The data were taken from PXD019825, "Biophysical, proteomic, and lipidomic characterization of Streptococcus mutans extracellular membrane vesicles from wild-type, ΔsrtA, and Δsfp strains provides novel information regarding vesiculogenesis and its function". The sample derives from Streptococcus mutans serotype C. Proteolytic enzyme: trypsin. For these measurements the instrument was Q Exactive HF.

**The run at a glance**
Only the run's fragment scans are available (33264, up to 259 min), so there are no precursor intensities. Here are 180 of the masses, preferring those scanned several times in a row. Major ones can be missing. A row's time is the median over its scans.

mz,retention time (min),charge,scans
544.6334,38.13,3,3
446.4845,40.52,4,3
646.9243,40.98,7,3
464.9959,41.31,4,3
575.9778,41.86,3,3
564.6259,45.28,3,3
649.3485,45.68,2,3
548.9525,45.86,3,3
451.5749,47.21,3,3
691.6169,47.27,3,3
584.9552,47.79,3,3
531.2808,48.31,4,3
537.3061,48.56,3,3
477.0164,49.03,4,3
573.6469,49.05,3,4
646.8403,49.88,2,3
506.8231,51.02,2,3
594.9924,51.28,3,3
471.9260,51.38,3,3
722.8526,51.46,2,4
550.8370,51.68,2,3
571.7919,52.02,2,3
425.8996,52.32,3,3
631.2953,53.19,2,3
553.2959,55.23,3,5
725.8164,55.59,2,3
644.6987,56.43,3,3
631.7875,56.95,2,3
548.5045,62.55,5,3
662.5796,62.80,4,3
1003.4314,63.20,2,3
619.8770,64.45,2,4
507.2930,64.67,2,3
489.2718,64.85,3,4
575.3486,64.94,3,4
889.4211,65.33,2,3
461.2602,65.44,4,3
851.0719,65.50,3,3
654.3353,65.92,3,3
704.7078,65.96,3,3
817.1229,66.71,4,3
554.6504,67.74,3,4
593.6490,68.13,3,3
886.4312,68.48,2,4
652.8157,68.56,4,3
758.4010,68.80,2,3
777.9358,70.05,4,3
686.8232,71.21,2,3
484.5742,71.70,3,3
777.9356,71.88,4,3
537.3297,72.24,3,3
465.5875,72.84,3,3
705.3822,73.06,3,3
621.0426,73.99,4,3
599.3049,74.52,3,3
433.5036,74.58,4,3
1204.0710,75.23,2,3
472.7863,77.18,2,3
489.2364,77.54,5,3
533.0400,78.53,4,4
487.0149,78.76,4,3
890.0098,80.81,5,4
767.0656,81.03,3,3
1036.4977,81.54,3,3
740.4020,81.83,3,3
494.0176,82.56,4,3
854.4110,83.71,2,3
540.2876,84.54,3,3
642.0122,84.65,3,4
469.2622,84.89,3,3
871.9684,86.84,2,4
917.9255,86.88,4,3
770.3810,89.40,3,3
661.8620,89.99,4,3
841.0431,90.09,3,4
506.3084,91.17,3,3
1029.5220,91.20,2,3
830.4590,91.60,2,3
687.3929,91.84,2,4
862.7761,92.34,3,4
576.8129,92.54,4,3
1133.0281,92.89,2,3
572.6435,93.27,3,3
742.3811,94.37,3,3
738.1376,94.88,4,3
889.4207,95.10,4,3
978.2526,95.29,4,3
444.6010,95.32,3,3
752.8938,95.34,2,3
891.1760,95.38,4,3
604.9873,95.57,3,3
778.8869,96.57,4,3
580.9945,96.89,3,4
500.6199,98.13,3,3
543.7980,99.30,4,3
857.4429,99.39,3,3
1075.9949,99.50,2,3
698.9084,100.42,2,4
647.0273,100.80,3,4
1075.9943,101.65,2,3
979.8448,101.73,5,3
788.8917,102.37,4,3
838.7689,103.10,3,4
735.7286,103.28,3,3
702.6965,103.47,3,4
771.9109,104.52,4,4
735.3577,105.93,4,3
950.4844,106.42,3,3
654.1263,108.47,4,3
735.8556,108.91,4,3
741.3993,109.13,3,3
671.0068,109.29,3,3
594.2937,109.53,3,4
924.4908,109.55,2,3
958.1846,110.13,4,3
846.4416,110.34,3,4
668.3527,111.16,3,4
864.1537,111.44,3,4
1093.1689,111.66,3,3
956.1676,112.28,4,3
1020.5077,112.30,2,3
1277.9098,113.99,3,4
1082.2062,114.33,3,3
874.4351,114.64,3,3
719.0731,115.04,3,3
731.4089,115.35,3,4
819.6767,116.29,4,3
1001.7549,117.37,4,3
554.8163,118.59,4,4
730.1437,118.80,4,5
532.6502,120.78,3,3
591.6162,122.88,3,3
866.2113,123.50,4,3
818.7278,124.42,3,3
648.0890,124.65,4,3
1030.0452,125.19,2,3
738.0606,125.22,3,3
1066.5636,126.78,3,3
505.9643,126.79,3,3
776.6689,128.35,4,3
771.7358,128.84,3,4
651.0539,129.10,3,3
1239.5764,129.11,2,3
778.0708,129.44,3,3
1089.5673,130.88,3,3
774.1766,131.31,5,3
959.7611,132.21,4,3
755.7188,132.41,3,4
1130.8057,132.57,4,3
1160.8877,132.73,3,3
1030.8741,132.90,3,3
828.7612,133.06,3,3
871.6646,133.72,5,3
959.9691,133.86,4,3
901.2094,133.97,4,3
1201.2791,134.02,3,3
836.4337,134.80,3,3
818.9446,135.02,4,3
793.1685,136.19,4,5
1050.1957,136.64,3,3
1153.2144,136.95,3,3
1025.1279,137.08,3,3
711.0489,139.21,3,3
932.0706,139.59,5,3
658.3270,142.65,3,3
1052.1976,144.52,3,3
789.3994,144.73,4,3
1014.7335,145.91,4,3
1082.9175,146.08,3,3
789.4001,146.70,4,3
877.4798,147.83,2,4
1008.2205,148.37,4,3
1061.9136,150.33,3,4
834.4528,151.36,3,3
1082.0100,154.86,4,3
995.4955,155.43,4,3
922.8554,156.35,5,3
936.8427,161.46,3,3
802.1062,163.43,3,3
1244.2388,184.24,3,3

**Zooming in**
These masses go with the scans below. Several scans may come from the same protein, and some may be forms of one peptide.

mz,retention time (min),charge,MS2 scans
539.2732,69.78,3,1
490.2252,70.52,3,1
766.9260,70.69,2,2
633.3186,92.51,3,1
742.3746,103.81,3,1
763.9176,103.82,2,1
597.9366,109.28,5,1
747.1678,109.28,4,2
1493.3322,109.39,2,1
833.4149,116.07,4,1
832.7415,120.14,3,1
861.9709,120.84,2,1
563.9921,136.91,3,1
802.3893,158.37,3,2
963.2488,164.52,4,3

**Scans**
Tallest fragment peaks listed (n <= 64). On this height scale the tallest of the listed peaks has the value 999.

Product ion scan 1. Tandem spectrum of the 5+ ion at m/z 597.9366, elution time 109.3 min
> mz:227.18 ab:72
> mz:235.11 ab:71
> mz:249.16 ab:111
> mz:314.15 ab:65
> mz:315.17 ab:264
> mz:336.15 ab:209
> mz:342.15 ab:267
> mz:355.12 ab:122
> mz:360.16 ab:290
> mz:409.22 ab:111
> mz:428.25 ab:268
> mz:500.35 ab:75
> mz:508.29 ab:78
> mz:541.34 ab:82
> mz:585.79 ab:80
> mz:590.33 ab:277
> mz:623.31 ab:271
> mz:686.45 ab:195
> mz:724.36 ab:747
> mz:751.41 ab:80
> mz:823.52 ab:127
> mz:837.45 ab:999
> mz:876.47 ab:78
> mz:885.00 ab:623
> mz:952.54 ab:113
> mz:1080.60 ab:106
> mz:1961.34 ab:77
Candidate: LSNLIEVTAYIPGIGHNLQEHSVVLIR
Match confidence: 0.90
Source protein: Small ribosomal subunit protein uS12 (rpsL, P59167)
Peak identities: [(500.35, "y4"), (686.45, "y6"), (823.52, "y7"), (952.54, "y8"), (1080.60, "y9"), (751.41, "y13(2+)"), (885.00, "y16(2+)"), (590.33, "y16(3+)"), (315.17, "b3"), (428.25, "b4"), (541.34, "b5"), (876.47, "y16-NH3(2+)"), (336.15, "internal-TAY")]

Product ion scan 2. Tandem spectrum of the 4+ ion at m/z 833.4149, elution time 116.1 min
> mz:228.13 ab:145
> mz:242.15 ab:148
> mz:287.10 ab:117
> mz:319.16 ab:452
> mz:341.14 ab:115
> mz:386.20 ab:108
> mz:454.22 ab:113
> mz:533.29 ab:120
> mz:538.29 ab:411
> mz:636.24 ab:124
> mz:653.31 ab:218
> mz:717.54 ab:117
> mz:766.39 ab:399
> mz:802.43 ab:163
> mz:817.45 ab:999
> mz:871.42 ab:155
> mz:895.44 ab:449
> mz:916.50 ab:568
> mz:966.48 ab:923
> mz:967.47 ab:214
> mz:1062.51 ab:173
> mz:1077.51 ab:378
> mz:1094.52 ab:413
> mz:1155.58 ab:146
Candidate: ISSAEFWIEHLKPENIDNLQAEIDYVEK
Match confidence: 0.90
Source protein: DNA primase (dnaG, Q8DUS6)
Peak identities: [(538.29, "y4"), (653.31, "y5"), (766.39, "y6"), (895.44, "y7"), (966.48, "y8"), (1094.52, "y9"), (1062.51, "b18(2+)"), (1077.51, "y9-NH3"), (228.13, "internal-NI"), (242.15, "internal-LQ"), (341.14, "internal-PEN")]

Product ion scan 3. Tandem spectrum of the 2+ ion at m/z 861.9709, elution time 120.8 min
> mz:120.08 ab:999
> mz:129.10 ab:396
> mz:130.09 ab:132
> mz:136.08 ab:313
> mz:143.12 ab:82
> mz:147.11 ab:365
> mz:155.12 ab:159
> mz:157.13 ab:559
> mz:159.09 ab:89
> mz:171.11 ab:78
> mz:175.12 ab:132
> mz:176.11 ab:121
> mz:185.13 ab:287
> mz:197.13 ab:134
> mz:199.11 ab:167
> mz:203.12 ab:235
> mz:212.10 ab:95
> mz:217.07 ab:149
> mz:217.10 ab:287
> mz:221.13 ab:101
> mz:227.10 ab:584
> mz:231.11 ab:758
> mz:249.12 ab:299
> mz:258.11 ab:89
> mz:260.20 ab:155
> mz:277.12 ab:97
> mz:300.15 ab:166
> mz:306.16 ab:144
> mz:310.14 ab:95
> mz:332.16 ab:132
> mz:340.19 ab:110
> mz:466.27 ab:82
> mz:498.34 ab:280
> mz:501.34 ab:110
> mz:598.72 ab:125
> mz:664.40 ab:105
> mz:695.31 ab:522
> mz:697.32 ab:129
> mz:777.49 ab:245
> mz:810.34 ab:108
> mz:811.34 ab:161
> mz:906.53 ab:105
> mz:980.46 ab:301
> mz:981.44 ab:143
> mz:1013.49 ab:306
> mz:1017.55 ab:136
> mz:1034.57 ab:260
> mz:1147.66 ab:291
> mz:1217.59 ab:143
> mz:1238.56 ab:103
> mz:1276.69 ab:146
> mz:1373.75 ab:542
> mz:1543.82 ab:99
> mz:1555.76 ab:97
Candidate: FTTPELQELYQILK
Match confidence: 0.99
Source protein: DNA primase (dnaG, Q8DUS6)
Peak identities: [(147.11, "y1"), (260.20, "y2"), (501.34, "y4"), (664.40, "y5"), (777.49, "y6"), (906.53, "y7"), (1147.66, "y9"), (1373.75, "y11"), (249.12, "b2"), (129.10, "y1-H2O"), (130.09, "y1-NH3"), (1017.55, "y8-NH3"), (231.11, "b2-H2O"), (332.16, "b3-H2O"), (221.13, "a2"), (340.19, "internal-PEL"), (120.08, "imm. F"), (136.08, "imm. Y")]
Probable co-eluting peptide: AIDAAGLDTAKGFLSGLGIDYPEMR [z=3] - y1 175.12, b2 185.13, b3 300.15, y2 306.16, y5 695.31, y6 810.34, y8 980.46

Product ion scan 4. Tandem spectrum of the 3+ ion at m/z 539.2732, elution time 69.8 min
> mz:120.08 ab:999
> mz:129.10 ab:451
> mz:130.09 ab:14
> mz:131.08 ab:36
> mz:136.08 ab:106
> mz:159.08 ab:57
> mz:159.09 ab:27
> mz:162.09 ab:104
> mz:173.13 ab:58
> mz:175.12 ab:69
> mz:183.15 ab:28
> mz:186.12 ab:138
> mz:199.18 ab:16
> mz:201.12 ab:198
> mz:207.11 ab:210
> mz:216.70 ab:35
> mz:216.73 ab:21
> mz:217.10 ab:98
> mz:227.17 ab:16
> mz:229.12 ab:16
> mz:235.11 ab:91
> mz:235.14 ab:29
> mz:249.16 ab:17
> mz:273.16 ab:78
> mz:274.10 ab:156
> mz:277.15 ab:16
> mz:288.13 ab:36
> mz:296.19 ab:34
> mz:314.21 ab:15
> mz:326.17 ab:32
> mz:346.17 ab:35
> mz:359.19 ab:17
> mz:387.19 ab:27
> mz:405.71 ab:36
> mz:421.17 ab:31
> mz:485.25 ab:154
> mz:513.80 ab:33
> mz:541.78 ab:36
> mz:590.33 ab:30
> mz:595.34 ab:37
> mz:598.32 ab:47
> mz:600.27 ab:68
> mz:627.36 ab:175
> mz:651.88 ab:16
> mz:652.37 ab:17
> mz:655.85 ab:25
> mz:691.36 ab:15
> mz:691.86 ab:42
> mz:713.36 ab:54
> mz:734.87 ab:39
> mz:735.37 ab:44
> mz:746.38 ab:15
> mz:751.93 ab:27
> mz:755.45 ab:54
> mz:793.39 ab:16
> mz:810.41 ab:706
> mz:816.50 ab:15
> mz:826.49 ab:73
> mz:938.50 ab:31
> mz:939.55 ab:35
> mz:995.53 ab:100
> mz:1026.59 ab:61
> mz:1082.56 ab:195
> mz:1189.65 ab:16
Candidate: FSADISGKPLDFYR
Match confidence: 0.99
Source protein: Anthranilate synthase component 1 (trpE, A0AAX1K1B5)
Peak identities: [(175.12, "y1"), (485.25, "y3"), (600.27, "y4"), (713.36, "y5"), (810.41, "y6"), (405.71, "y6(2+)"), (938.50, "y7"), (995.53, "y8"), (1082.56, "y9"), (541.78, "y9(2+)"), (598.32, "y10(2+)"), (691.36, "y12(2+)"), (734.87, "y13(2+)"), (235.11, "b2"), (421.17, "b4"), (793.39, "y6-NH3"), (217.10, "b2-H2O"), (288.13, "b3-H2O"), (207.11, "a2"), (131.08, "internal-SA-CO"), (159.08, "internal-SA"), (173.13, "internal-IS-CO"), (186.12, "internal-GK"), (201.12, "internal-IS"), (229.12, "internal-DI"), (273.16, "internal-SGK"), (274.10, "internal-SAD"), (326.17, "internal-PLD"), (387.19, "internal-SADI"), (120.08, "imm. F"), (136.08, "imm. Y"), (735.37, "y13(2+) M+1")]

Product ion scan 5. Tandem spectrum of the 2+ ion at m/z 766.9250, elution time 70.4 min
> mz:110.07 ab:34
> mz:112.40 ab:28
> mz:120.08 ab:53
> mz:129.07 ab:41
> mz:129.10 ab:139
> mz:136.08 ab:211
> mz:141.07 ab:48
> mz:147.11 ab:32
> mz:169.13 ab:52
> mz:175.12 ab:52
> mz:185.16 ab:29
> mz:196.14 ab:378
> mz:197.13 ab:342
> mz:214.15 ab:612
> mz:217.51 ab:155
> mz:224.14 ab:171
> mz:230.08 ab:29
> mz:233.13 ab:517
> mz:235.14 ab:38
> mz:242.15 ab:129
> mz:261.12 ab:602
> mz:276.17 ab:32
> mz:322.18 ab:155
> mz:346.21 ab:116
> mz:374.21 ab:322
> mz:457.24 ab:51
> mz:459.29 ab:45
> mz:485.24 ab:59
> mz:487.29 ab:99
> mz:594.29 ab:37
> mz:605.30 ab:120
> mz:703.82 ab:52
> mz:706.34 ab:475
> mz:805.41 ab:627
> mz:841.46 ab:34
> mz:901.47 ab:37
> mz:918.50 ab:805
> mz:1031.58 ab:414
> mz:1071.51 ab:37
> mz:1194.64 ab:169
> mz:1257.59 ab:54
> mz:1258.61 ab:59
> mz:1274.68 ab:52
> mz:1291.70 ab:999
Candidate: QLPYILVTNNTTR
Match confidence: 0.99
Source protein: Phosphatases involved in N-acetyl-glucosamine catabolism (SMU_1415c, Q8DTD6)
Peak identities: [(175.12, "y1"), (276.17, "y2"), (605.30, "y5"), (706.34, "y6"), (805.41, "y7"), (918.50, "y8"), (1031.58, "y9"), (1194.64, "y10"), (1291.70, "y11"), (242.15, "b2"), (901.47, "y8-NH3"), (1274.68, "y11-NH3"), (224.14, "b2-H2O"), (322.18, "b3-NH3"), (485.24, "b4-NH3"), (214.15, "a2"), (233.13, "internal-PY-CO"), (261.12, "internal-PY"), (374.21, "internal-LPY"), (487.29, "internal-LPYI"), (136.08, "imm. Y")]

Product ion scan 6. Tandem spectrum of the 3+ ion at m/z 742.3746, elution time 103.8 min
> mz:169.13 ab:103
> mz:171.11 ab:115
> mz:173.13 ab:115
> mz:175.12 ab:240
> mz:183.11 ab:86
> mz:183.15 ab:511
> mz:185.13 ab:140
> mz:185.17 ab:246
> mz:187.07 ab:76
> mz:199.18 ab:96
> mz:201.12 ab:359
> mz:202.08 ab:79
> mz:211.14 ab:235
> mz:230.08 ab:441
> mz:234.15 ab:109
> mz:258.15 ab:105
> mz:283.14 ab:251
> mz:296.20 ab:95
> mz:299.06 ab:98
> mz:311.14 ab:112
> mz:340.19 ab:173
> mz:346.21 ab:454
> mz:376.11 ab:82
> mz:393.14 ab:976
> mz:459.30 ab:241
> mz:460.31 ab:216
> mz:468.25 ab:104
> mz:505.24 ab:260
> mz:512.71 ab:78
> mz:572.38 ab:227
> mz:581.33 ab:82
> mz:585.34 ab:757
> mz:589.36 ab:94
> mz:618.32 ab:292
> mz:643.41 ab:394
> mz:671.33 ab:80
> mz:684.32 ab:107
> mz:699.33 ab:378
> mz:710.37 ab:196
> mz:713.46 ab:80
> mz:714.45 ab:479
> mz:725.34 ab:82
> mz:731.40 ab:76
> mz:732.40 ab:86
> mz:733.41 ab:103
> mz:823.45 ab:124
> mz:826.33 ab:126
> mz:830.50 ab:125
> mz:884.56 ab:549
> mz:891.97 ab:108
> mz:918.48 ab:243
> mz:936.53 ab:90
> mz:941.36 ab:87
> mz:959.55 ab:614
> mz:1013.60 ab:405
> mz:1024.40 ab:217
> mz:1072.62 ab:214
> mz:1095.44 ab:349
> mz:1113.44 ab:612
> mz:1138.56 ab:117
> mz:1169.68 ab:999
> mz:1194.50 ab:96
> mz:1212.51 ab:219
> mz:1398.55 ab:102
Candidate: ESSNHGDVDTAVEGLAALIAQK
Match confidence: 0.99
Source protein: DNA primase (dnaG, Q8DUS6)
Peak identities: [(346.21, "y3"), (459.30, "y4"), (572.38, "y5"), (643.41, "y6"), (714.45, "y7"), (884.56, "y9"), (1013.60, "y10"), (826.33, "b8"), (941.36, "b9"), (1113.44, "b11"), (1212.51, "b12"), (1398.55, "b14"), (258.15, "y2-NH3"), (1024.40, "b10-H2O"), (512.71, "b10-H2O(2+)"), (1095.44, "b11-H2O"), (1194.50, "b12-H2O")]

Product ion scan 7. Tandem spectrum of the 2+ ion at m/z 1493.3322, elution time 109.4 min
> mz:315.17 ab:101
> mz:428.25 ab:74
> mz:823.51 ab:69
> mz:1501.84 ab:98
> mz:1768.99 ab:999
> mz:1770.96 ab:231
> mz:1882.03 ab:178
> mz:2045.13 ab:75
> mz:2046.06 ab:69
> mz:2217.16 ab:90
The same neutral mass as scan 1, in a different charge state and at about the same time. Shared peaks include scan 1's b3, b4 and y7.
Candidate: LSNLIEVTAYIPGIGHNLQEHSVVLIR
Match confidence: 0.90
Source protein: Small ribosomal subunit protein uS12 (rpsL, P59167)
Peak identities: [(823.51, "y7"), (1501.84, "y13"), (1768.99, "y16"), (1882.03, "y17"), (2045.13, "y18"), (315.17, "b3"), (428.25, "b4")]

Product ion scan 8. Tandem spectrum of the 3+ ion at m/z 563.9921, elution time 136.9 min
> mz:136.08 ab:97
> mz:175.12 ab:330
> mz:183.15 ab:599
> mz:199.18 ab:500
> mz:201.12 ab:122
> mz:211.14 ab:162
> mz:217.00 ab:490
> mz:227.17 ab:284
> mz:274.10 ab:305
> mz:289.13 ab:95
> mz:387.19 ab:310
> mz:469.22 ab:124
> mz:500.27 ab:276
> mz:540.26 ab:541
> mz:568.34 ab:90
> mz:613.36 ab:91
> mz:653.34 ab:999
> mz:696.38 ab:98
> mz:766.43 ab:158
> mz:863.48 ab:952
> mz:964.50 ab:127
Candidate: ILSADILTPILAYMR
Match confidence: 0.99
Source protein: Anthranilate synthase component 1 (trpE, A0AAX1K1B5)
Peak identities: [(175.12, "y1"), (469.22, "y3"), (540.26, "y4"), (653.34, "y5"), (766.43, "y6"), (863.48, "y7"), (227.17, "b2"), (500.27, "b5"), (613.36, "b6"), (289.13, "y2-NH3"), (199.18, "a2"), (183.15, "internal-PI-CO"), (201.12, "internal-LS"), (211.14, "internal-PI"), (274.10, "internal-SAD"), (387.19, "internal-LSAD"), (136.08, "imm. Y")]

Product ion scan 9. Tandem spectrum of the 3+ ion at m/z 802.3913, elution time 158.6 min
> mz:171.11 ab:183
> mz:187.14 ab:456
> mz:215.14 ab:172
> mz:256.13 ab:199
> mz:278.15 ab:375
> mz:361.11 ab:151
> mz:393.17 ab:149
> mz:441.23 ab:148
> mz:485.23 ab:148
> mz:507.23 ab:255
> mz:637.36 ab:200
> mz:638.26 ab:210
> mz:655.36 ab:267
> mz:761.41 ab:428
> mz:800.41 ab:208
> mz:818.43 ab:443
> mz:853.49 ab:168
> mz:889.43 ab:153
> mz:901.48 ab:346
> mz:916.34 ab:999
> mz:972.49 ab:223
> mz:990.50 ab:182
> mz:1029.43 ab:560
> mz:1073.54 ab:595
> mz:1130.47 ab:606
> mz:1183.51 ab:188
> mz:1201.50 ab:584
Candidate: TPLETIYTATLATIDYMNDMK
Match confidence: 0.98
Source protein: Phosphatases involved in N-acetyl-glucosamine catabolism (SMU_1415c, Q8DTD6)
Peak identities: [(278.15, "y2"), (393.17, "y3"), (507.23, "y4"), (638.26, "y5"), (916.34, "y7"), (1029.43, "y8"), (1130.47, "y9"), (1201.50, "y10"), (441.23, "b4"), (655.36, "b6"), (818.43, "b7"), (990.50, "b9"), (1183.51, "y10-H2O"), (637.36, "b6-H2O"), (800.41, "b7-H2O"), (901.48, "b8-H2O"), (972.49, "b9-H2O"), (1073.54, "b10-H2O"), (171.11, "a2"), (187.14, "internal-TI-CO"), (215.14, "internal-TI"), (361.11, "internal-MND")]

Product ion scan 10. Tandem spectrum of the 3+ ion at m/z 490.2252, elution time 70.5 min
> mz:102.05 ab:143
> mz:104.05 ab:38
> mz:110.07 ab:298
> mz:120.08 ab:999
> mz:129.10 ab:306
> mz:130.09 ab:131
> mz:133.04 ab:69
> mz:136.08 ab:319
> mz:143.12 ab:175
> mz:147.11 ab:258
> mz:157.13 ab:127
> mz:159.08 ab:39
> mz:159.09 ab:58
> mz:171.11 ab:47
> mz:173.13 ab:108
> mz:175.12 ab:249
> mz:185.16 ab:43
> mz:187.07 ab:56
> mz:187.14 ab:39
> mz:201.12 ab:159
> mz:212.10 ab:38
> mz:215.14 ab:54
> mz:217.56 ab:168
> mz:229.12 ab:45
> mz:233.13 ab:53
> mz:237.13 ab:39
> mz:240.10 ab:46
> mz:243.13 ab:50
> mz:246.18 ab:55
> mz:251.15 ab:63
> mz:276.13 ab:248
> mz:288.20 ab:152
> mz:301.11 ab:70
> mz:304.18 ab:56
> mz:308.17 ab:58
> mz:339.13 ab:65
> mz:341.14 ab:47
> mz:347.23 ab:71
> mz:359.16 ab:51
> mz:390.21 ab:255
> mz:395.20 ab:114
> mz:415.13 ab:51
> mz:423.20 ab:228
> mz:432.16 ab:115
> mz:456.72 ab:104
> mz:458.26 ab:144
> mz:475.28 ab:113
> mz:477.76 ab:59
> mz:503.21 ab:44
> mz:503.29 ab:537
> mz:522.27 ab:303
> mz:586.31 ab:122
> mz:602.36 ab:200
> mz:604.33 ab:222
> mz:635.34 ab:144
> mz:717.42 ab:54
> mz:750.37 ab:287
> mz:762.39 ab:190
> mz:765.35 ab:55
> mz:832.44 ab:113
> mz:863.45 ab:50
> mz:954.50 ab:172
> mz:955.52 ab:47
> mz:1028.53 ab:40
Candidate: QGDMFQC[+57.0215]VLSQR
Match confidence: 0.99
Source protein: Anthranilate synthase component 1 (trpE, A0AAX1K1B5)
Peak identities: [(175.12, "y1"), (390.21, "y3"), (503.29, "y4"), (602.36, "y5"), (762.39, "y6"), (301.11, "b3"), (432.16, "b4"), (415.13, "b4-NH3"), (104.05, "imm. M"), (120.08, "imm. F"), (133.04, "imm. C(cam)")]

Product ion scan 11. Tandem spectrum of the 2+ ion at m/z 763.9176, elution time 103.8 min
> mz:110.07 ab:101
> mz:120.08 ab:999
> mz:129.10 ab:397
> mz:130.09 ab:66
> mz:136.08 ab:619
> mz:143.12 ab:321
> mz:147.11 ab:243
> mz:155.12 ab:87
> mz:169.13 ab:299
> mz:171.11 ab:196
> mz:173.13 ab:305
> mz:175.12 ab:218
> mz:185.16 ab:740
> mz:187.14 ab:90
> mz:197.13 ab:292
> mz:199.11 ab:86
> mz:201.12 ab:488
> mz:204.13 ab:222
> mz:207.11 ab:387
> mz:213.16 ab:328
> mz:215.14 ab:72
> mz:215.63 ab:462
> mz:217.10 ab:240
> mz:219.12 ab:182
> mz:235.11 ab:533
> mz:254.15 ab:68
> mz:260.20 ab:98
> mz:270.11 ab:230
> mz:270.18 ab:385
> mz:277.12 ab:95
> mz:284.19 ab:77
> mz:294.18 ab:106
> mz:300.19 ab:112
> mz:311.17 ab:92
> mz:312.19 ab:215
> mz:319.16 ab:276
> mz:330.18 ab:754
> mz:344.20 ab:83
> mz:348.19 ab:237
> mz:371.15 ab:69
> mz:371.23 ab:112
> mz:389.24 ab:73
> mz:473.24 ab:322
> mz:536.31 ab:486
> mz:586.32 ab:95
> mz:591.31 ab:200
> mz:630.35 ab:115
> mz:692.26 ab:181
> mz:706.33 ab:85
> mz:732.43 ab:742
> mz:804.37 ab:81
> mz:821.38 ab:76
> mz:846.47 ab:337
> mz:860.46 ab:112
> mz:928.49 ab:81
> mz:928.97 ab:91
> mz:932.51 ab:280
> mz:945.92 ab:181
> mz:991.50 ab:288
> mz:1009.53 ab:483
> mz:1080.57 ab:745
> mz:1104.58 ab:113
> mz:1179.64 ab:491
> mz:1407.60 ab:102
Candidate: FSIVAYNPVFEIK
Match confidence: 0.99
Source protein: Anthranilate synthase component 1 (trpE, A0AAX1K1B5)
Peak identities: [(147.11, "y1"), (260.20, "y2"), (389.24, "y3"), (536.31, "y4"), (732.43, "y6"), (846.47, "y7"), (1009.53, "y8"), (1080.57, "y9"), (1179.64, "y10"), (235.11, "b2"), (348.19, "b3"), (129.10, "y1-H2O"), (130.09, "y1-NH3"), (371.23, "y3-H2O"), (217.10, "b2-H2O"), (330.18, "b3-H2O"), (207.11, "a2"), (143.12, "internal-VA-CO"), (169.13, "internal-PV-CO"), (171.11, "internal-VA"), (173.13, "internal-SI-CO"), (185.16, "internal-IV-CO"), (197.13, "internal-PV"), (201.12, "internal-SI"), (213.16, "internal-IV"), (277.12, "internal-FE"), (284.19, "internal-IVA"), (300.19, "internal-SIV"), (311.17, "internal-NPV"), (344.20, "internal-PVF"), (473.24, "internal-PVFE"), (586.32, "internal-PVFEI"), (120.08, "imm. F"), (136.08, "imm. Y")]

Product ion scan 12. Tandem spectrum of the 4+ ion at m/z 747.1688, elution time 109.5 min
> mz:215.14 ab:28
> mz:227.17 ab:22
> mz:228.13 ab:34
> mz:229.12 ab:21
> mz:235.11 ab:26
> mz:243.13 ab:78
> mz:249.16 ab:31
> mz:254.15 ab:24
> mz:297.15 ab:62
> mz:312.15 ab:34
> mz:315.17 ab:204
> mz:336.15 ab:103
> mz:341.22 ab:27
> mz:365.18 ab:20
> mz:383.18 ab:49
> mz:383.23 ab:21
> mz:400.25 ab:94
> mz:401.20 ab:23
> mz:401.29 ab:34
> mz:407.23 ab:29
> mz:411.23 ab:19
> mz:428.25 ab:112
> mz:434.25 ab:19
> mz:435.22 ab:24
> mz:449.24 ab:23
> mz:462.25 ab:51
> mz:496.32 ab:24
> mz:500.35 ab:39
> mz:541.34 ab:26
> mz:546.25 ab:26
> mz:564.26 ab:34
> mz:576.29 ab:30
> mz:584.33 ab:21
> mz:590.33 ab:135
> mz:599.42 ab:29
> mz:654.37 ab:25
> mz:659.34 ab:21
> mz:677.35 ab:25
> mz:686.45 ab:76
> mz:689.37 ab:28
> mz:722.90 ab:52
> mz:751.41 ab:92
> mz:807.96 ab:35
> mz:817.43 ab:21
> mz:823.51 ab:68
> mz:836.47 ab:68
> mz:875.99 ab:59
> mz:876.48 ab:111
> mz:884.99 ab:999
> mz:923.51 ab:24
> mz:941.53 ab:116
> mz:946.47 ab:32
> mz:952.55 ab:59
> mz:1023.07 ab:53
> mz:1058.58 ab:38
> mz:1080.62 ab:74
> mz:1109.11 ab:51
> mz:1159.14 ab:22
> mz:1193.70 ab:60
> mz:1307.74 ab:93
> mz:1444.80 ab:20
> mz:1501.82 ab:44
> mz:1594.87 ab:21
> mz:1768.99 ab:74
Same neutral mass as scan 1, at another charge and at about the same time. Shared peaks include scan 1's y4, y6, y7, y8, y9, y13(2+), y16(2+) and y16(3+).
Candidate: LSNLIEVTAYIPGIGHNLQEHSVVLIR
Match confidence: 0.99
Source protein: Small ribosomal subunit protein uS12 (rpsL, P59167)
Peak identities: [(500.35, "y4"), (599.42, "y5"), (686.45, "y6"), (823.51, "y7"), (952.55, "y8"), (1080.62, "y9"), (1193.70, "y10"), (1307.74, "y11"), (654.37, "y11(2+)"), (1444.80, "y12"), (722.90, "y12(2+)"), (1501.82, "y13"), (751.41, "y13(2+)"), (807.96, "y14(2+)"), (836.47, "y15(2+)"), (1768.99, "y16"), (884.99, "y16(2+)"), (590.33, "y16(3+)"), (1023.07, "y18(2+)"), (1058.58, "y19(2+)"), (1109.11, "y20(2+)"), (315.17, "b3"), (428.25, "b4"), (541.34, "b5"), (941.53, "b9"), (875.99, "y16-H2O(2+)"), (876.48, "y16-NH3(2+)"), (297.15, "b3-H2O"), (411.23, "b4-NH3"), (923.51, "b9-H2O"), (400.25, "a4"), (215.14, "internal-IE-CO"), (227.17, "internal-LI"), (228.13, "internal-NL"), (229.12, "internal-EV"), (235.11, "internal-AY"), (243.13, "internal-IE"), (336.15, "internal-TAY"), (341.22, "internal-NLI"), (401.20, "internal-EVTA"), (435.22, "internal-VTAY"), (449.24, "internal-TAYI"), (462.25, "internal-PGIGH"), (576.29, "internal-PGIGHN")]

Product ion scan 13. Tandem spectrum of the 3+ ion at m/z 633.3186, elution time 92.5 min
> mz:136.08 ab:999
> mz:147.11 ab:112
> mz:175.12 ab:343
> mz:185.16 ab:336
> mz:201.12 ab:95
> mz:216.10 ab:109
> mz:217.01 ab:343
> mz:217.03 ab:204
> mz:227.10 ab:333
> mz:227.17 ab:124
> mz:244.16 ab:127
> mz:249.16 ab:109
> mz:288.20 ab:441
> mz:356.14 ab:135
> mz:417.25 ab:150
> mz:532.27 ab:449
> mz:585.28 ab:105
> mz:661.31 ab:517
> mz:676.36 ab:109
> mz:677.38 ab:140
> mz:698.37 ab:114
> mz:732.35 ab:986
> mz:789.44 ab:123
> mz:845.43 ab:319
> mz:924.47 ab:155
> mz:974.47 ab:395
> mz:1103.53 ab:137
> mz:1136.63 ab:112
Candidate: VLEENLPEEIAEDEIR
Match confidence: 0.99
Source protein: DNA primase (dnaG, Q8DUS6)
Peak identities: [(175.12, "y1"), (288.20, "y2"), (417.25, "y3"), (532.27, "y4"), (661.31, "y5"), (732.35, "y6"), (845.43, "y7"), (974.47, "y8"), (1103.53, "y9"), (585.28, "b5"), (698.37, "b6"), (924.47, "b8"), (185.16, "a2"), (227.10, "internal-PE"), (356.14, "internal-PEE")]

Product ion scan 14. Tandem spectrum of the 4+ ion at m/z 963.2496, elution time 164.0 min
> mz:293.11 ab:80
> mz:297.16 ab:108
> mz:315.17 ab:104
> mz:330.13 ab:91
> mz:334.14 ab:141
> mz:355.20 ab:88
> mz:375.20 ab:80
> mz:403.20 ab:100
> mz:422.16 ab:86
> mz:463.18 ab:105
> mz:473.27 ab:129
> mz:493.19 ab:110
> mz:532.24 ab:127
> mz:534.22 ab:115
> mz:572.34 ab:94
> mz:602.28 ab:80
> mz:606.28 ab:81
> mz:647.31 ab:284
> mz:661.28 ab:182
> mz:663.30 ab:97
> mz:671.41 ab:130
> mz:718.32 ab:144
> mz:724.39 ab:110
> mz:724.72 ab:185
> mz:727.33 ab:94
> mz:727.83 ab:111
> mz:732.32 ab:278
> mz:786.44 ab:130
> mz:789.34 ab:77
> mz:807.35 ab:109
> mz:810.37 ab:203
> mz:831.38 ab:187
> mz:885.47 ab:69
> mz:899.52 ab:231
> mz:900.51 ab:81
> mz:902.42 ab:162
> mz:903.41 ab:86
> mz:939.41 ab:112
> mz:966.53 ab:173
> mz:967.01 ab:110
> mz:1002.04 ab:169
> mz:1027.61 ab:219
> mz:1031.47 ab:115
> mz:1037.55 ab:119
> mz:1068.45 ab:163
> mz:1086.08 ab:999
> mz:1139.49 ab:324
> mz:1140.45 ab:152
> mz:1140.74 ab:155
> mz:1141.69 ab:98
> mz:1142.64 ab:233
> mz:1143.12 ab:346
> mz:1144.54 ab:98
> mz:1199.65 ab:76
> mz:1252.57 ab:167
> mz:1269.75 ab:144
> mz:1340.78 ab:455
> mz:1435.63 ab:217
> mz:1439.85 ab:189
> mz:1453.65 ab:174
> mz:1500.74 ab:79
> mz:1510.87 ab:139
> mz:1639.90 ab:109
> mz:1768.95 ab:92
Candidate: no reliable match

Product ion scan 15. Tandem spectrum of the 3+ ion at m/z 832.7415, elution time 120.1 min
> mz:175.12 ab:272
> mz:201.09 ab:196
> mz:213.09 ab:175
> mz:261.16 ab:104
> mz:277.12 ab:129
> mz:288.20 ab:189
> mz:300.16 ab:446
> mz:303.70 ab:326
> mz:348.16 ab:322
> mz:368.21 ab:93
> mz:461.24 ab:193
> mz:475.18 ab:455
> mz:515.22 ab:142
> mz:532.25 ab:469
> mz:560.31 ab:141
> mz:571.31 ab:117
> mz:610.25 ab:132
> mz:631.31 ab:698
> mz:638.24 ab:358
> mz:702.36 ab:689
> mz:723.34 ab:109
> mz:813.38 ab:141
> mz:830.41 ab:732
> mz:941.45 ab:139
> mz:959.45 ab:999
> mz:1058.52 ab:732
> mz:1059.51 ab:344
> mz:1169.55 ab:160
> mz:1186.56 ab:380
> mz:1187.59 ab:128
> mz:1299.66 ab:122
Candidate: VAEFLPDFDYLQVEQAVNNER
Match confidence: 0.99
Source protein: DNA primase (dnaG, Q8DUS6)
Peak identities: [(175.12, "y1"), (532.25, "y4"), (631.31, "y5"), (702.36, "y6"), (830.41, "y7"), (959.45, "y8"), (1058.52, "y9"), (1186.56, "y10"), (1299.66, "y11"), (300.16, "b3"), (560.31, "b5"), (515.22, "y4-NH3"), (813.38, "y7-NH3"), (941.45, "y8-H2O"), (1169.55, "y10-NH3"), (723.34, "y12-NH3(2+)"), (201.09, "internal-AE"), (213.09, "internal-PD"), (261.16, "internal-FL"), (277.12, "internal-EF"), (348.16, "internal-AEF"), (461.24, "internal-AEFL"), (475.18, "internal-PDFD"), (638.24, "internal-PDFDY")]

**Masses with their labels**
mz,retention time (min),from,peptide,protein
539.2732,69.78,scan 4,FSADISGKPLDFYR,trpE
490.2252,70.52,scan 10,QGDMFQC[+57.0215]VLSQR,trpE
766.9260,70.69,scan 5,QLPYILVTNNTTR,Phosphatases involved in N-acetyl-glucosamine catabolism (Q8DTD6)
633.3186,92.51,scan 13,VLEENLPEEIAEDEIR,dnaG
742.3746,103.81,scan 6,ESSNHGDVDTAVEGLAALIAQK,dnaG
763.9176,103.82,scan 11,FSIVAYNPVFEIK,trpE
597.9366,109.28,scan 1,LSNLIEVTAYIPGIGHNLQEHSVVLIR,rpsL
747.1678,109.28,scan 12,LSNLIEVTAYIPGIGHNLQEHSVVLIR,rpsL
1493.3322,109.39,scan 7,LSNLIEVTAYIPGIGHNLQEHSVVLIR,rpsL
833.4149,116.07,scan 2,ISSAEFWIEHLKPENIDNLQAEIDYVEK,dnaG
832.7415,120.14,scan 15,VAEFLPDFDYLQVEQAVNNER,dnaG
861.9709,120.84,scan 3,FTTPELQELYQILK,dnaG
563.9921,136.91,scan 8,ILSADILTPILAYMR,trpE
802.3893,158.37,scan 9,TPLETIYTATLATIDYMNDMK,Phosphatases involved in N-acetyl-glucosamine catabolism (Q8DTD6)
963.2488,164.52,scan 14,not assigned,-

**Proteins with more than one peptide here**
- Scans 2, 3, 6, 13 and 15: 5 peptides of DNA primase (dnaG, Q8DUS6). These scans cover residues 364-391, 412-432, 491-504, 528-543 and 567-588 of its 592 residues.
- Scans 4, 8, 10 and 11: 4 peptides of Anthranilate synthase component 1 (trpE, A0AAX1K1B5). These scans cover residues 5-19, 40-52 and 205-230 of its 453 residues.
- Scans 5 and 9: 2 peptides of Phosphatases involved in N-acetyl-glucosamine catabolism (SMU_1415c, Q8DTD6). These scans cover residues 35-47 and 64-84 of its 257 residues.